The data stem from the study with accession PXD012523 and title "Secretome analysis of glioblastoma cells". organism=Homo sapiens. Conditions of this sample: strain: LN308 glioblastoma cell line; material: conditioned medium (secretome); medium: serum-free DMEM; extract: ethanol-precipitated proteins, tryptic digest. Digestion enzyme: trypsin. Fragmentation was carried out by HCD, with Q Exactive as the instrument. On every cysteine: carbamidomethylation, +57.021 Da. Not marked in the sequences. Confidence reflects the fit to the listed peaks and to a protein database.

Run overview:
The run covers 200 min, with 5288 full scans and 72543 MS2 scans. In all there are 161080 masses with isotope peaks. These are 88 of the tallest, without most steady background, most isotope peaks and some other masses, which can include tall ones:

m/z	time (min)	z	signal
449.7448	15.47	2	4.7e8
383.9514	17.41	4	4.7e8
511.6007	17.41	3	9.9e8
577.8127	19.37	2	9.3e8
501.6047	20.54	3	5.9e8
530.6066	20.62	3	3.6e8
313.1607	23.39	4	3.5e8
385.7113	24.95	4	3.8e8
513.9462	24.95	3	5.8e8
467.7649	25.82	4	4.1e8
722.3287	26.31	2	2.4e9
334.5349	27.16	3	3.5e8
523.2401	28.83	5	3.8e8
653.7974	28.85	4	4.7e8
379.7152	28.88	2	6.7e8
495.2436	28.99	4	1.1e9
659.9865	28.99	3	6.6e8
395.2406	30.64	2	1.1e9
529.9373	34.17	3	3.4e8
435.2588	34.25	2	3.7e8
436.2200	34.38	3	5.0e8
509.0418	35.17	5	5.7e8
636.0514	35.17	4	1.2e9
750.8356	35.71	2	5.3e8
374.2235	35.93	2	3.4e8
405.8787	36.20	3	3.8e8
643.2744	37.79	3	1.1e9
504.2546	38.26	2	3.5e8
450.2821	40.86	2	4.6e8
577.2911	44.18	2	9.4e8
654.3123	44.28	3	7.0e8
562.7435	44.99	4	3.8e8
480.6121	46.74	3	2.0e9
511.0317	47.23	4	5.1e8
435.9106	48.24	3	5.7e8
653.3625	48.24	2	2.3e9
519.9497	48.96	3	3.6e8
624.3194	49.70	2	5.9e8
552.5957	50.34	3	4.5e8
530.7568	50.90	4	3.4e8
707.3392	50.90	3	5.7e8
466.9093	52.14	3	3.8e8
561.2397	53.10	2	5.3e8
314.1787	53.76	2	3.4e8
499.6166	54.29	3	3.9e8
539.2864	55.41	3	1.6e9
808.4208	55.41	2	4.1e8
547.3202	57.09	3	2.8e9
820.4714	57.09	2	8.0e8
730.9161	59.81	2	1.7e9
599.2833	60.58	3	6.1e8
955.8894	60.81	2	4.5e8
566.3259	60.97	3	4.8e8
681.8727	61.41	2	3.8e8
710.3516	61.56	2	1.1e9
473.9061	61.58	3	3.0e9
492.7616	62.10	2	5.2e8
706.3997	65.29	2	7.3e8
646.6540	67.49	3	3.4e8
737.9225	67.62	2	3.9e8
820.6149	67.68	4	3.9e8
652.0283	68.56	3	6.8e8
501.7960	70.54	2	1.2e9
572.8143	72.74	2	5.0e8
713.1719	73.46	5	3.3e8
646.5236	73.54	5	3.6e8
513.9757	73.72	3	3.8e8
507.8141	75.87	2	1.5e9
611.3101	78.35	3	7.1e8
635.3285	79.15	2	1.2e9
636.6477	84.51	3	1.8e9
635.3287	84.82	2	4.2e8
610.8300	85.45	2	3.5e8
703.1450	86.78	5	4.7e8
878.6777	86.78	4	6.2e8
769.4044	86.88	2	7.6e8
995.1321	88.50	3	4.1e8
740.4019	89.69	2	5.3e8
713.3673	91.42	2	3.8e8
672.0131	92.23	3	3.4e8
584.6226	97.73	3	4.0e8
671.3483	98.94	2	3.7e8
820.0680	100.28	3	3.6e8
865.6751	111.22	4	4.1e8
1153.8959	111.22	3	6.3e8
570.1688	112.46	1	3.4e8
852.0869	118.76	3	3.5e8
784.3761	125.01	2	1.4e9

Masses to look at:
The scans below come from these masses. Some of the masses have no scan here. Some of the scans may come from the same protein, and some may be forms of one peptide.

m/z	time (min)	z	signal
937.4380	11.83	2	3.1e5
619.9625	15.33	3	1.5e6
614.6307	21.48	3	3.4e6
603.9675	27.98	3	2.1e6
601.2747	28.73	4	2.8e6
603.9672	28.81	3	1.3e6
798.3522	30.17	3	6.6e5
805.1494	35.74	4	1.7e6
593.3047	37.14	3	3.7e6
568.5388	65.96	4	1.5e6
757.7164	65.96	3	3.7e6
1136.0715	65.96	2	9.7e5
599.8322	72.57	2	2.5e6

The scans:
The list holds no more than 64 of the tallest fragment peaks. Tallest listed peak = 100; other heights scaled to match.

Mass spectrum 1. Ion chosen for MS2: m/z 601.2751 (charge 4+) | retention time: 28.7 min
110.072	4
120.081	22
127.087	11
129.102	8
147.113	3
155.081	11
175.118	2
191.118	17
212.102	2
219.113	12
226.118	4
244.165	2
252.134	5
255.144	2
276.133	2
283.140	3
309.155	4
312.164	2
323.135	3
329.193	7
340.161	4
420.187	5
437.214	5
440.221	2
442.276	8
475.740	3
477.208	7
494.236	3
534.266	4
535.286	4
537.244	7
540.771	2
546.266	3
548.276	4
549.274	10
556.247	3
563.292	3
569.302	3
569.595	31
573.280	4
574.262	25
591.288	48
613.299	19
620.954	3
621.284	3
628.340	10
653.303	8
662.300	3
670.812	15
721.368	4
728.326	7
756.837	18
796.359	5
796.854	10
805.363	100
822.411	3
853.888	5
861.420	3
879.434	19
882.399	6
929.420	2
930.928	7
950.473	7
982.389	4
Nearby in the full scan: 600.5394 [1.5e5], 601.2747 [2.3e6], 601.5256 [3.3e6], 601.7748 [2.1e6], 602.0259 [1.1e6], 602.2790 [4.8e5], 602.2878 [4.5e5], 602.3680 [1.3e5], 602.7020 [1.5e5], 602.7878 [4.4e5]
Top hit: unidentified

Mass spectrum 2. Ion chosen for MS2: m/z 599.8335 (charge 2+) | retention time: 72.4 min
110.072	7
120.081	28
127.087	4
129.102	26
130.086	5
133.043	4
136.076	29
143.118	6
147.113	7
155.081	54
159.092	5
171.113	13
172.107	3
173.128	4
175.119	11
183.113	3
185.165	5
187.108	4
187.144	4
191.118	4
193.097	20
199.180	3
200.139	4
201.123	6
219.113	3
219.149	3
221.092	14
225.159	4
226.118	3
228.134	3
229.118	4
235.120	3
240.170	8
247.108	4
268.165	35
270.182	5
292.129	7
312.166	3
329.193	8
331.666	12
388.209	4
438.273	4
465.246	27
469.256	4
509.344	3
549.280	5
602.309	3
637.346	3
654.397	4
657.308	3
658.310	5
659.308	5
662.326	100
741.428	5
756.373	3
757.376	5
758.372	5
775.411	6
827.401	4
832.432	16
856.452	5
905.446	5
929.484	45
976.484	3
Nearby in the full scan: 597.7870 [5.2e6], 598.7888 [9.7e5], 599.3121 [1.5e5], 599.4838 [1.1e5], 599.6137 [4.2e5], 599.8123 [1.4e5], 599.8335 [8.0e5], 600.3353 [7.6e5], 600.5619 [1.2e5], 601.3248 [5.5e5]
Top hit: LGVPGLP[+15.9949]GYPGR
Conf.: 0.90
From: Collagen alpha-1(XI) chain (COL11A1, P12107) (or a close relative)
Peaks accounted for: 127.09 [int PG-CO], 136.08 [imm(Y)], 143.12 [a2], 155.08 [int PG], 171.11 [b2], 175.12 [y1], 193.10 [int GY-CO], 221.09 [int GY], 268.17 [int PGL], 270.18 [b3], 312.17 [y3-NH3], 329.19 [y3], 331.67 [y6 2+], 388.21 [y7 2+], 465.25 [y9 2+], 549.28 [y5], 662.33 [y6], 775.41 [y7], 832.43 [y8], 929.48 [y9]

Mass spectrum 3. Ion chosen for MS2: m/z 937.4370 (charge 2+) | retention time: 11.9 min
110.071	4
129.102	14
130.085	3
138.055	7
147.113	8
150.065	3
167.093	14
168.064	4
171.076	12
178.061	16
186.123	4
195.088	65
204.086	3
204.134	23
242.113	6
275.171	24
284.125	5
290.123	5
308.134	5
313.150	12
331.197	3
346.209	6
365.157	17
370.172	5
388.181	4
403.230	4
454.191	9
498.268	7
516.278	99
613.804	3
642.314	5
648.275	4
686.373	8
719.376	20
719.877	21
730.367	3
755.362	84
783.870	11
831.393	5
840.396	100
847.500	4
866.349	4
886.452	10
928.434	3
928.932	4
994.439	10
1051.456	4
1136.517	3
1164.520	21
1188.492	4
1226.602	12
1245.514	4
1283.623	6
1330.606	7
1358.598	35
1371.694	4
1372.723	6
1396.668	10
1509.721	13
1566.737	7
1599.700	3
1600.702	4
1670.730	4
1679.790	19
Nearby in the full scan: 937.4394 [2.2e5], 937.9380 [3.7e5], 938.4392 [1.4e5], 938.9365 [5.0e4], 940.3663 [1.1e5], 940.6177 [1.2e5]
Top hit: GHP[+15.9949]GP[+15.9949]P[+15.9949]GP[+15.9949]P[+15.9949]GEQGLP[+15.9949]GAAGK
Conf.: 0.75
From: Collagen alpha-1(XI) chain (COL11A1, P12107), if the peptide is right
Peaks accounted for: 110.07 [imm(H)], 129.10 [y1-H2O], 130.09 [y1-NH3], 147.11 [y1], 167.09 [a2], 171.08 [int P[+15.9949]G], 186.12 [y2-H2O], 195.09 [b2], 204.13 [y2], 242.11 [int P[+15.9949]GA], 275.17 [y3], 284.13 [int P[+15.9949]GP[+15.9949]], 290.12 [b3-H2O], 308.13 [b3], 313.15 [int P[+15.9949]GAA], 346.21 [y4], 365.16 [b4], 370.17 [int P[+15.9949]GAAG], 403.23 [y5], 454.19 [int P[+15.9949]GP[+15.9949]P[+15.9949]G], 516.28 [y6], 613.80 [y13 2+], 642.31 [y14 2+], 648.28 [b7], 755.36 [y16 2+], 783.87 [y17 2+], 831.39 [y18-H2O 2+], 840.40 [y18 2+], 928.43 [parent-H2O 2+], 928.93 [parent-NH3 2+], 1188.49 [b12], 1226.60 [y13], 1245.51 [b13], 1283.62 [y14], 1330.61 [a14], 1358.60 [b14], 1396.67 [y15], 1509.72 [y16], 1566.74 [y17], 1599.70 [b17], 1600.70 [b17 13C], 1670.73 [b18], 1679.79 [y18]

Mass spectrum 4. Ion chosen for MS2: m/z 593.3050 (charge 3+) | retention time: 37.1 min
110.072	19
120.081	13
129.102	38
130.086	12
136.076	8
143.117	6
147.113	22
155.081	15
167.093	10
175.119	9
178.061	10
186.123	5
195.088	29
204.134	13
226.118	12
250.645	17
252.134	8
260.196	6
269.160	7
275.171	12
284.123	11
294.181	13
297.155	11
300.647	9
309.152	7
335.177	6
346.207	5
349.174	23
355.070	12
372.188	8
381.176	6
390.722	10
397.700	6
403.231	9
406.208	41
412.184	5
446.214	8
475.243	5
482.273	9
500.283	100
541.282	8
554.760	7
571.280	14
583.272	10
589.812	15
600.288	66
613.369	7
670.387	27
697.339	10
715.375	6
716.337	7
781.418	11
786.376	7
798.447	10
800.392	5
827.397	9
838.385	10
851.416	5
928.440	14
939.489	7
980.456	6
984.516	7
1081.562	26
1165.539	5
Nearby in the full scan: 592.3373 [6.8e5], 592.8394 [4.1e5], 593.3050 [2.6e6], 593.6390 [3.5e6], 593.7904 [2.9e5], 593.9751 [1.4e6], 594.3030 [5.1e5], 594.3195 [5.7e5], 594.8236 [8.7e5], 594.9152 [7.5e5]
Top hit: GHPGPPGPPGEQGLPGAAGK
Conf.: 0.99
From: Collagen alpha-1(XI) chain (COL11A1, P12107)
Peaks accounted for: 110.07 [imm(H)], 129.10 [y1-H2O], 130.09 [y1-NH3], 147.11 [y1], 155.08 [int PG], 167.09 [a2], 186.12 [y2-H2O], 195.09 [b2], 204.13 [y2], 226.12 [int PGA], 250.65 [y6 2+], 252.13 [int PGP], 275.17 [y3], 284.12 [int PGE], 297.16 [int PGAA], 300.65 [b7 2+], 346.21 [y4], 349.17 [b8 2+], 381.18 [int PPGE], 397.70 [b9 2+], 403.23 [y5], 406.21 [int PGPPG], 412.18 [int PGEQ], 446.21 [b5], 500.28 [y6], 541.28 [y12 2+], 554.76 [b12 2+], 583.27 [b13 2+], 589.81 [y13 2+], 600.29 [b7], 613.37 [y7], 670.39 [y8], 697.34 [b8], 715.38 [y16 2+], 781.42 [y9-NH3], 798.45 [y9], 851.42 [b10], 980.46 [b11], 984.52 [y11], 1081.56 [y12], 1165.54 [b13]

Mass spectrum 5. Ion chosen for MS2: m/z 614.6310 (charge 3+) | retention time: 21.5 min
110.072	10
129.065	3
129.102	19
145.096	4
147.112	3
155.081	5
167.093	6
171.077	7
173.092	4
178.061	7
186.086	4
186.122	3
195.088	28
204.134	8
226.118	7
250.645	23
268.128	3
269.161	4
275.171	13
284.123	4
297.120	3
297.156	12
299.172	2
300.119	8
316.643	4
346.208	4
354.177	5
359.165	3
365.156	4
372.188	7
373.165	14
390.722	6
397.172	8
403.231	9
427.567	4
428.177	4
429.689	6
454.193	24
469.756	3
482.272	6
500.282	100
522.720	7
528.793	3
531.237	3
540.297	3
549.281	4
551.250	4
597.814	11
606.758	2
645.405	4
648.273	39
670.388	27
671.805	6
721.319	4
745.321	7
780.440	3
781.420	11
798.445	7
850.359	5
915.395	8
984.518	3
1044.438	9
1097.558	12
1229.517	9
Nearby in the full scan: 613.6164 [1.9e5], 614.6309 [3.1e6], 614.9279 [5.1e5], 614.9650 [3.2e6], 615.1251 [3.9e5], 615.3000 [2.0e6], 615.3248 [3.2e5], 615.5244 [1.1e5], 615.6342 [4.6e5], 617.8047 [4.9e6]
Against scan 4, this peptide measures about 63.98 Da heavier. Recurring here: that scan's y3, y4, y5, y6, y6 2+, y8, y9 and y11. Shifted by that mass, divided by the ion's charge: scan 4's b9 2+ to 429.69, b10 to 915.40, b11 to 1044.44, b13 to 1229.52.
Top hit: GHP[+15.9949]GP[+15.9949]P[+15.9949]GPP[+15.9949]GEQGLPGAAGK
Conf.: 0.70
From: Collagen alpha-1(XI) chain (COL11A1, P12107), if the peptide is right
Peaks accounted for: 110.07 [imm(H)], 129.07 [int GA], 129.10 [y1-H2O], 147.11 [y1], 155.08 [int GP], 167.09 [a2], 171.08 [int P[+15.9949]G], 186.09 [int QG], 186.12 [y2-H2O], 195.09 [b2], 204.13 [y2], 226.12 [int PGA], 250.65 [y6 2+], 268.13 [int P[+15.9949]GP], 275.17 [y3], 284.12 [int P[+15.9949]GP[+15.9949]], 297.16 [int PGAA], 299.17 [int QGL], 300.12 [int P[+15.9949]GE], 346.21 [y4], 354.18 [int PGAAG], 365.16 [b4], 373.17 [b8 2+], 397.17 [int P[+15.9949]GP[+15.9949]P[+15.9949]], 403.23 [y5], 428.18 [int P[+15.9949]GEQ], 429.69 [b9 2+], 454.19 [int P[+15.9949]GP[+15.9949]P[+15.9949]G], 500.28 [y6], 522.72 [b11 2+], 549.28 [y12 2+], 597.81 [y13 2+], 648.27 [b7], 670.39 [y8], 671.81 [b14 2+], 745.32 [b8], 781.42 [y9-NH3], 798.45 [y9], 915.40 [b10], 984.52 [y11], 1044.44 [b11], 1097.56 [y12], 1229.52 [b13]

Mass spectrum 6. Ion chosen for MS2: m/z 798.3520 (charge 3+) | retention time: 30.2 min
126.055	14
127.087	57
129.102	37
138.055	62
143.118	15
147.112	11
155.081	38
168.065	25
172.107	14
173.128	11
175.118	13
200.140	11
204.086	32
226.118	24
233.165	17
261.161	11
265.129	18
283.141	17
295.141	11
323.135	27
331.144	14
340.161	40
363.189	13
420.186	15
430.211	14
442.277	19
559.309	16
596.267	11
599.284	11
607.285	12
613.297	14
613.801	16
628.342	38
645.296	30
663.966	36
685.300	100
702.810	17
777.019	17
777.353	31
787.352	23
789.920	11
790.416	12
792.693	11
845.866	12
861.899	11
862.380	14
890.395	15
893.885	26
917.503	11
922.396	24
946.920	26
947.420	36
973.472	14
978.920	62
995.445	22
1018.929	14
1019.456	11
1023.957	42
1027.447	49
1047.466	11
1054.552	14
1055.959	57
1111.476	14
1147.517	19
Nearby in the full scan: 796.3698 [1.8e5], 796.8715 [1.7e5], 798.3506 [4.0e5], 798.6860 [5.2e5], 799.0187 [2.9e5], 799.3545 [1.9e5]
Top hit: GPQGPP[+15.9949]GPP[+15.9949]GDDGM[+15.9949]RGEDGEIGPR
Conf.: 0.35
From: Collagen alpha-1(XI) chain (COL11A1, P12107), if the peptide is right
Peaks accounted for: 127.09 [a2], 155.08 [b2], 175.12 [y1], 226.12 [int PQ], 265.13 [b3-H2O], 283.14 [b3], 323.14 [b4-NH3], 340.16 [b4], 420.19 [b5-NH3], 442.28 [y4], 607.29 [b7], 613.30 [y12-CH4SO 2+], 613.80 [y12-CH4SO 2+ 13C], 628.34 [y6], 645.30 [y12 2+], 702.81 [y13 2+], 777.02 [parent-CH4SO 3+], 777.35 [parent-CH4SO 3+ 13C], 890.40 [y18-CH4SO 2+], 893.89 [y17 2+], 922.40 [y18 2+], 946.92 [y19-CH4SO 2+], 947.42 [y19-CH4SO 2+ 13C], 978.92 [y19 2+], 995.45 [y20-CH4SO 2+], 1018.93 [y20-NH3 2+], 1023.96 [y21-CH4SO 2+], 1027.45 [y20 2+], 1055.96 [y21 2+], 1111.48 [y22-NH3 2+]

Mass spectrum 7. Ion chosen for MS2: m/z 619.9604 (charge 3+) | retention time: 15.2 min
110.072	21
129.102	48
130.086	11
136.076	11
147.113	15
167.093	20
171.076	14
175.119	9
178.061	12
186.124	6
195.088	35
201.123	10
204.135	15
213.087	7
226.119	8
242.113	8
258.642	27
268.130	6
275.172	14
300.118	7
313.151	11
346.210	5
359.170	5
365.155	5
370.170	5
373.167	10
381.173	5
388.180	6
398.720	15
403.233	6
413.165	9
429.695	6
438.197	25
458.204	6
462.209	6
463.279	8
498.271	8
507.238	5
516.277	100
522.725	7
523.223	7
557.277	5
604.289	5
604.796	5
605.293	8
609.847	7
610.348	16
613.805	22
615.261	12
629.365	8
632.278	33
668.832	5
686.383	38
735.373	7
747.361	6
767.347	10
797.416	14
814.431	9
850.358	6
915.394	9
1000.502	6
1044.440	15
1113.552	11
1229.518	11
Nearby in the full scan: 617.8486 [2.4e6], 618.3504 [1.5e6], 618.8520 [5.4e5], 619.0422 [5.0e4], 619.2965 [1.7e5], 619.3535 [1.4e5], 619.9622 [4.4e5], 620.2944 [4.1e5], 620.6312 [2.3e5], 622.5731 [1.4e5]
Compared with scan 4, the neutral mass is about 79.97 Da heavier. Shared peaks include that scan's b2, y1, y2, y3, y4 and y5.
Top hit: GHP[+15.9949]GPP[+15.9949]GP[+15.9949]P[+15.9949]GEQGLP[+15.9949]GAAGK
Conf.: 0.70
From: Collagen alpha-1(XI) chain (COL11A1, P12107), if the peptide is right
Peaks accounted for: 110.07 [imm(H)], 129.10 [y1-H2O], 130.09 [y1-NH3], 147.11 [y1], 167.09 [a2], 171.08 [int P[+15.9949]G], 186.12 [y2-H2O], 195.09 [b2], 204.14 [y2], 242.11 [int P[+15.9949]GA], 258.64 [y6 2+], 268.13 [int P[+15.9949]GP], 275.17 [y3], 300.12 [int P[+15.9949]GE], 313.15 [int P[+15.9949]GAA], 346.21 [y4], 365.16 [b4], 370.17 [int P[+15.9949]GAAG], 373.17 [b8 2+], 403.23 [y5], 413.17 [int P[+15.9949]P[+15.9949]GE], 429.70 [b9 2+], 438.20 [int P[+15.9949]GPP[+15.9949]G], 458.20 [b10 2+], 462.21 [b5], 516.28 [y6], 522.73 [b11 2+], 523.22 [b11 2+ 13C], 557.28 [y12 2+], 604.80 [y13-H2O 2+], 605.29 [y13-NH3 2+], 613.81 [y13 2+], 615.26 [b13 2+], 629.37 [y7], 632.28 [b7], 686.38 [y8], 747.36 [y16 2+], 797.42 [y9-NH3], 915.39 [b10], 1000.50 [y11], 1044.44 [b11], 1113.55 [y12], 1229.52 [b13]

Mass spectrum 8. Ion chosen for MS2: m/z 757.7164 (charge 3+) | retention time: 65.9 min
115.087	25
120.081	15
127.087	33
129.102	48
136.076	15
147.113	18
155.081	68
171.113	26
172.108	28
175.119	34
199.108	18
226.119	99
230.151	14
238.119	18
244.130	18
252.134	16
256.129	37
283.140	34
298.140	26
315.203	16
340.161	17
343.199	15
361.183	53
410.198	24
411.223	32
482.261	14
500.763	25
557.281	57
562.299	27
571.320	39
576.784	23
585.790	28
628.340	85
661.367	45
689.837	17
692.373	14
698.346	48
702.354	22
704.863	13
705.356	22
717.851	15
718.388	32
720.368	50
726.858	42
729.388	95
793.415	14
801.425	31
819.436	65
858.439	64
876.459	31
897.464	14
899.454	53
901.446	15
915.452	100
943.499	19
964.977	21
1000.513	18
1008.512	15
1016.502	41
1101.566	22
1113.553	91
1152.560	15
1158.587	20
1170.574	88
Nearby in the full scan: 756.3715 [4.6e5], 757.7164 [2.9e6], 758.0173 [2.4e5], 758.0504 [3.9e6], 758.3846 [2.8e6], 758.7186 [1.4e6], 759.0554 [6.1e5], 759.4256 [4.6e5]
Top hit: TGPPGPGGVVGPQGPTGETGPIGER
Conf.: 0.99
From: Collagen alpha-1(XI) chain (COL11A1, P12107)
Peaks accounted for: 127.09 [int GP-CO], 155.08 [int GP], 171.11 [int IG], 175.12 [y1], 199.11 [int PT], 226.12 [int PQ], 238.12 [b3-H2O], 252.13 [int GPP], 256.13 [b3], 283.14 [int GPQ], 340.16 [int GPQG], 361.18 [y3], 557.28 [y11 2+], 571.32 [y5], 576.78 [y12-H2O 2+], 585.79 [y12 2+], 628.34 [y6], 689.84 [y14-NH3 2+], 692.37 [a9], 698.35 [y14 2+], 702.35 [b9-H2O], 717.85 [y15-H2O 2+], 720.37 [b9], 726.86 [y15 2+], 729.39 [y7], 801.43 [b10-H2O], 819.44 [b10], 858.44 [y8], 876.46 [b11], 915.45 [y9], 1008.51 [y22 2+], 1016.50 [y10], 1101.57 [b13], 1113.55 [y11], 1152.56 [y12-H2O], 1158.59 [b14], 1170.57 [y12]

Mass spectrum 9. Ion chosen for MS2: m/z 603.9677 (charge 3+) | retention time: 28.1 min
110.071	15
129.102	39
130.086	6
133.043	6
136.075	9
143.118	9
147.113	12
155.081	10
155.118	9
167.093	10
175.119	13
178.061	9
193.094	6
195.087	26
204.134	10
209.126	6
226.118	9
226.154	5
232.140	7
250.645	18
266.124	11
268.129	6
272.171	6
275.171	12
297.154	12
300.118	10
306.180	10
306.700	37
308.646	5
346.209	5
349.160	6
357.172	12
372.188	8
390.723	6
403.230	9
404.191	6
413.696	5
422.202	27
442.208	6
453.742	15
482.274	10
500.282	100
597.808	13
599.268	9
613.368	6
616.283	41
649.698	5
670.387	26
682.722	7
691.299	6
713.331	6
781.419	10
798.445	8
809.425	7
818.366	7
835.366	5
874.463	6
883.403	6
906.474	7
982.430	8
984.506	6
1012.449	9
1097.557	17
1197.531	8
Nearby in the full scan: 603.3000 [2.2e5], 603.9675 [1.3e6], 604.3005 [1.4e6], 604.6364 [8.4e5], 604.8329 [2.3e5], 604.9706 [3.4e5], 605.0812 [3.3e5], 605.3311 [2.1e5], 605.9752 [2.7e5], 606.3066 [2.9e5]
Against scan 4, this peptide measures about 31.99 Da heavier. Recurring here: that scan's y4, y5, y6, y6 2+, y7, y8, y9 and y11. Shifted by that mass, divided by the ion's charge: that scan's b9 2+ to 413.70, b10 to 883.40, b11 to 1012.45, b13 to 1197.53, b13 2+ to 599.27.
Top hit: GHPGPP[+15.9949]GPP[+15.9949]GEQGLPGAAGK
Conf.: 0.60
Other possibilities: GHP[+15.9949]GPPGPP[+15.9949]GEQGLPGAAGK (0.10)
From: Collagen alpha-1(XI) chain (COL11A1, P12107), if the peptide is right
Peaks accounted for under the best match: 110.07 [imm(H)], 129.10 [y1-H2O], 130.09 [y1-NH3], 147.11 [y1], 155.08 [int PG], 167.09 [a2], 195.09 [b2], 204.13 [y2], 226.12 [int PGA], 250.65 [y6 2+], 268.13 [int GPP[+15.9949]], 275.17 [y3], 297.15 [int PGAA], 300.12 [int P[+15.9949]GE], 308.65 [b7 2+], 346.21 [y4], 349.16 [b4], 357.17 [b8 2+], 403.23 [y5], 413.70 [b9 2+], 422.20 [int PGPP[+15.9949]G], 442.21 [b10 2+], 500.28 [y6], 597.81 [y13 2+], 599.27 [b13 2+], 613.37 [y7], 616.28 [b7], 670.39 [y8], 713.33 [b8], 781.42 [y9-NH3], 798.45 [y9], 883.40 [b10], 984.51 [y11], 1012.45 [b11], 1097.56 [y12], 1197.53 [b13]

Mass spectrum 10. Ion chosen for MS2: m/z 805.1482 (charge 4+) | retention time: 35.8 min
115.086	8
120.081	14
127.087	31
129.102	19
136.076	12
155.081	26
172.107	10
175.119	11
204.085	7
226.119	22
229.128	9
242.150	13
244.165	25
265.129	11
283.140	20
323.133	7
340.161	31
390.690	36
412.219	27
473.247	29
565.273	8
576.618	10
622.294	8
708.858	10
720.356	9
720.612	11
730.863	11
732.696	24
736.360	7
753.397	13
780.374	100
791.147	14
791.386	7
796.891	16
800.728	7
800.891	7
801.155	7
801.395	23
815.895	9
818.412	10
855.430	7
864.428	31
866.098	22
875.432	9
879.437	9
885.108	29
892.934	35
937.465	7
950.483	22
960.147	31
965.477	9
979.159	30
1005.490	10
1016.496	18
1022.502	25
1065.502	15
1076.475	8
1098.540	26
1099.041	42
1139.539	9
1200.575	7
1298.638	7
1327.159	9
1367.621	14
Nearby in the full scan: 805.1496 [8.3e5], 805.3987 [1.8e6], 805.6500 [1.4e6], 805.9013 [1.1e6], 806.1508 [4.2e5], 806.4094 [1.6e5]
Top hit: GPQGPQGPVGFP[+15.9949]GP[+15.9949]KGPP[+15.9949]GPP[+15.9949]GKDGLP[+15.9949]GHP[+15.9949]GQR
Conf.: 0.65
From: Collagen alpha-1(XI) chain (COL11A1, P12107), if the peptide is right
Peaks accounted for: 120.08 [imm(F)], 127.09 [a2], 155.08 [b2], 175.12 [y1], 226.12 [int PQ], 242.15 [int P[+15.9949]K], 265.13 [b3-H2O], 283.14 [b3], 323.13 [b4-NH3], 340.16 [b4], 390.69 [y7 2+], 412.22 [int P[+15.9949]GP[+15.9949]K], 473.25 [y4], 565.27 [b6], 576.62 [y17 3+], 622.29 [b7], 708.86 [b15-NH3 2+], 730.86 [y14 2+], 732.70 [y22 3+], 780.37 [y7], 800.73 [y24 3+], 800.89 [parent-NH3 4+], 801.40 [b9-NH3], 815.90 [y16 2+], 818.41 [b9], 855.43 [y17-H2O 2+], 864.43 [y17 2+], 866.10 [y26 3+], 875.43 [b10], 879.44 [b19 2+], 885.11 [y27 3+], 892.93 [y18 2+], 950.48 [y9], 960.15 [y29 3+], 979.16 [y30 3+], 1005.49 [b11-NH3], 1022.50 [b11], 1065.50 [y10], 1098.54 [y22 2+], 1099.04 [y22 2+ 13C], 1200.58 [y24 2+], 1298.64 [y26 2+], 1327.16 [y27 2+]

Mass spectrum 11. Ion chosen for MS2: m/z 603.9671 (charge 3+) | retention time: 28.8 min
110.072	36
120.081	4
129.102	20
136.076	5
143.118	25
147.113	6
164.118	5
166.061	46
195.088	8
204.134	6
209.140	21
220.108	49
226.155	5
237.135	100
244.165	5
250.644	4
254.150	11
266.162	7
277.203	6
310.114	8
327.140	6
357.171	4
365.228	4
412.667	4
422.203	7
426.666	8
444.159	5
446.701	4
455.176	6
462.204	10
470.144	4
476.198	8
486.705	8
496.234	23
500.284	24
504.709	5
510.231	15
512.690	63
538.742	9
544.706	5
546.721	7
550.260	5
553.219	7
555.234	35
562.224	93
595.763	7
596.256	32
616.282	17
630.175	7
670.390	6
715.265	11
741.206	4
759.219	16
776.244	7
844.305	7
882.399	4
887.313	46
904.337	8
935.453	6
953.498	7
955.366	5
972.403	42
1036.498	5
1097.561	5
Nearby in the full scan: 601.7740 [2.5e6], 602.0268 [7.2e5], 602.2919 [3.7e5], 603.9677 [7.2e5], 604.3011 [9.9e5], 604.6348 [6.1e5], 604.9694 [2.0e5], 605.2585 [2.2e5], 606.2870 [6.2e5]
Top hit: GHP[+15.9949]GPPGPP[+15.9949]GEQGLPGAAGK
Conf.: 0.25
Other possibilities: GHPGPP[+15.9949]GPP[+15.9949]GEQGLPGAAGK (0.10)
From: Collagen alpha-1(XI) chain (COL11A1, P12107), if the peptide is right
Peaks accounted for under the best match: 110.07 [imm(H)], 129.10 [y1-H2O], 147.11 [y1], 195.09 [b2], 204.13 [y2], 250.64 [y6 2+], 357.17 [b8 2+], 462.20 [b5], 500.28 [y6], 616.28 [b7], 670.39 [y8], 1097.56 [y12]

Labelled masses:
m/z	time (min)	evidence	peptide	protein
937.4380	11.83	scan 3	GHP[+15.9949]GP[+15.9949]P[+15.9949]GP[+15.9949]P[+15.9949]GEQGLP[+15.9949]GAAGK (uncertain)	COL11A1, if the peptide is right
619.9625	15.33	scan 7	GHP[+15.9949]GPP[+15.9949]GP[+15.9949]P[+15.9949]GEQGLP[+15.9949]GAAGK (uncertain)	COL11A1, if the peptide is right
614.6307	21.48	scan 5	GHP[+15.9949]GP[+15.9949]P[+15.9949]GPP[+15.9949]GEQGLPGAAGK (uncertain)	COL11A1, if the peptide is right
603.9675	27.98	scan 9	GHPGPP[+15.9949]GPP[+15.9949]GEQGLPGAAGK (uncertain)	COL11A1, if the peptide is right
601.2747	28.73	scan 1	unknown	-
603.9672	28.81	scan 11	GHP[+15.9949]GPPGPP[+15.9949]GEQGLPGAAGK (only a guess)	COL11A1, if the peptide is right
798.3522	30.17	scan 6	GPQGPP[+15.9949]GPP[+15.9949]GDDGM[+15.9949]RGEDGEIGPR (only a guess)	COL11A1, if the peptide is right
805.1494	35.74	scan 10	GPQGPQGPVGFP[+15.9949]GP[+15.9949]KGPP[+15.9949]GPP[+15.9949]GKDGLP[+15.9949]GHP[+15.9949]GQR (uncertain)	COL11A1, if the peptide is right
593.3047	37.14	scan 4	GHPGPPGPPGEQGLPGAAGK	COL11A1
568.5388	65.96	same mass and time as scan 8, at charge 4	TGPPGPGGVVGPQGPTGETGPIGER	COL11A1
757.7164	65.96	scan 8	TGPPGPGGVVGPQGPTGETGPIGER	COL11A1
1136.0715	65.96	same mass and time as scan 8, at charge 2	TGPPGPGGVVGPQGPTGETGPIGER	COL11A1
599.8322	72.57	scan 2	LGVPGLP[+15.9949]GYPGR	COL11A1 (or a close relative)

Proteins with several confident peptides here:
- Scans 2, 4 and 8: 3 peptides of Collagen alpha-1(XI) chain (COL11A1, P12107). These scans cover residues 837-848 and 960-1004 of its 1806 residues. 1 of the peptides could also come from a close relative. Scans 3, 5, 6, 7, 9, 10 and 11 may belong here too.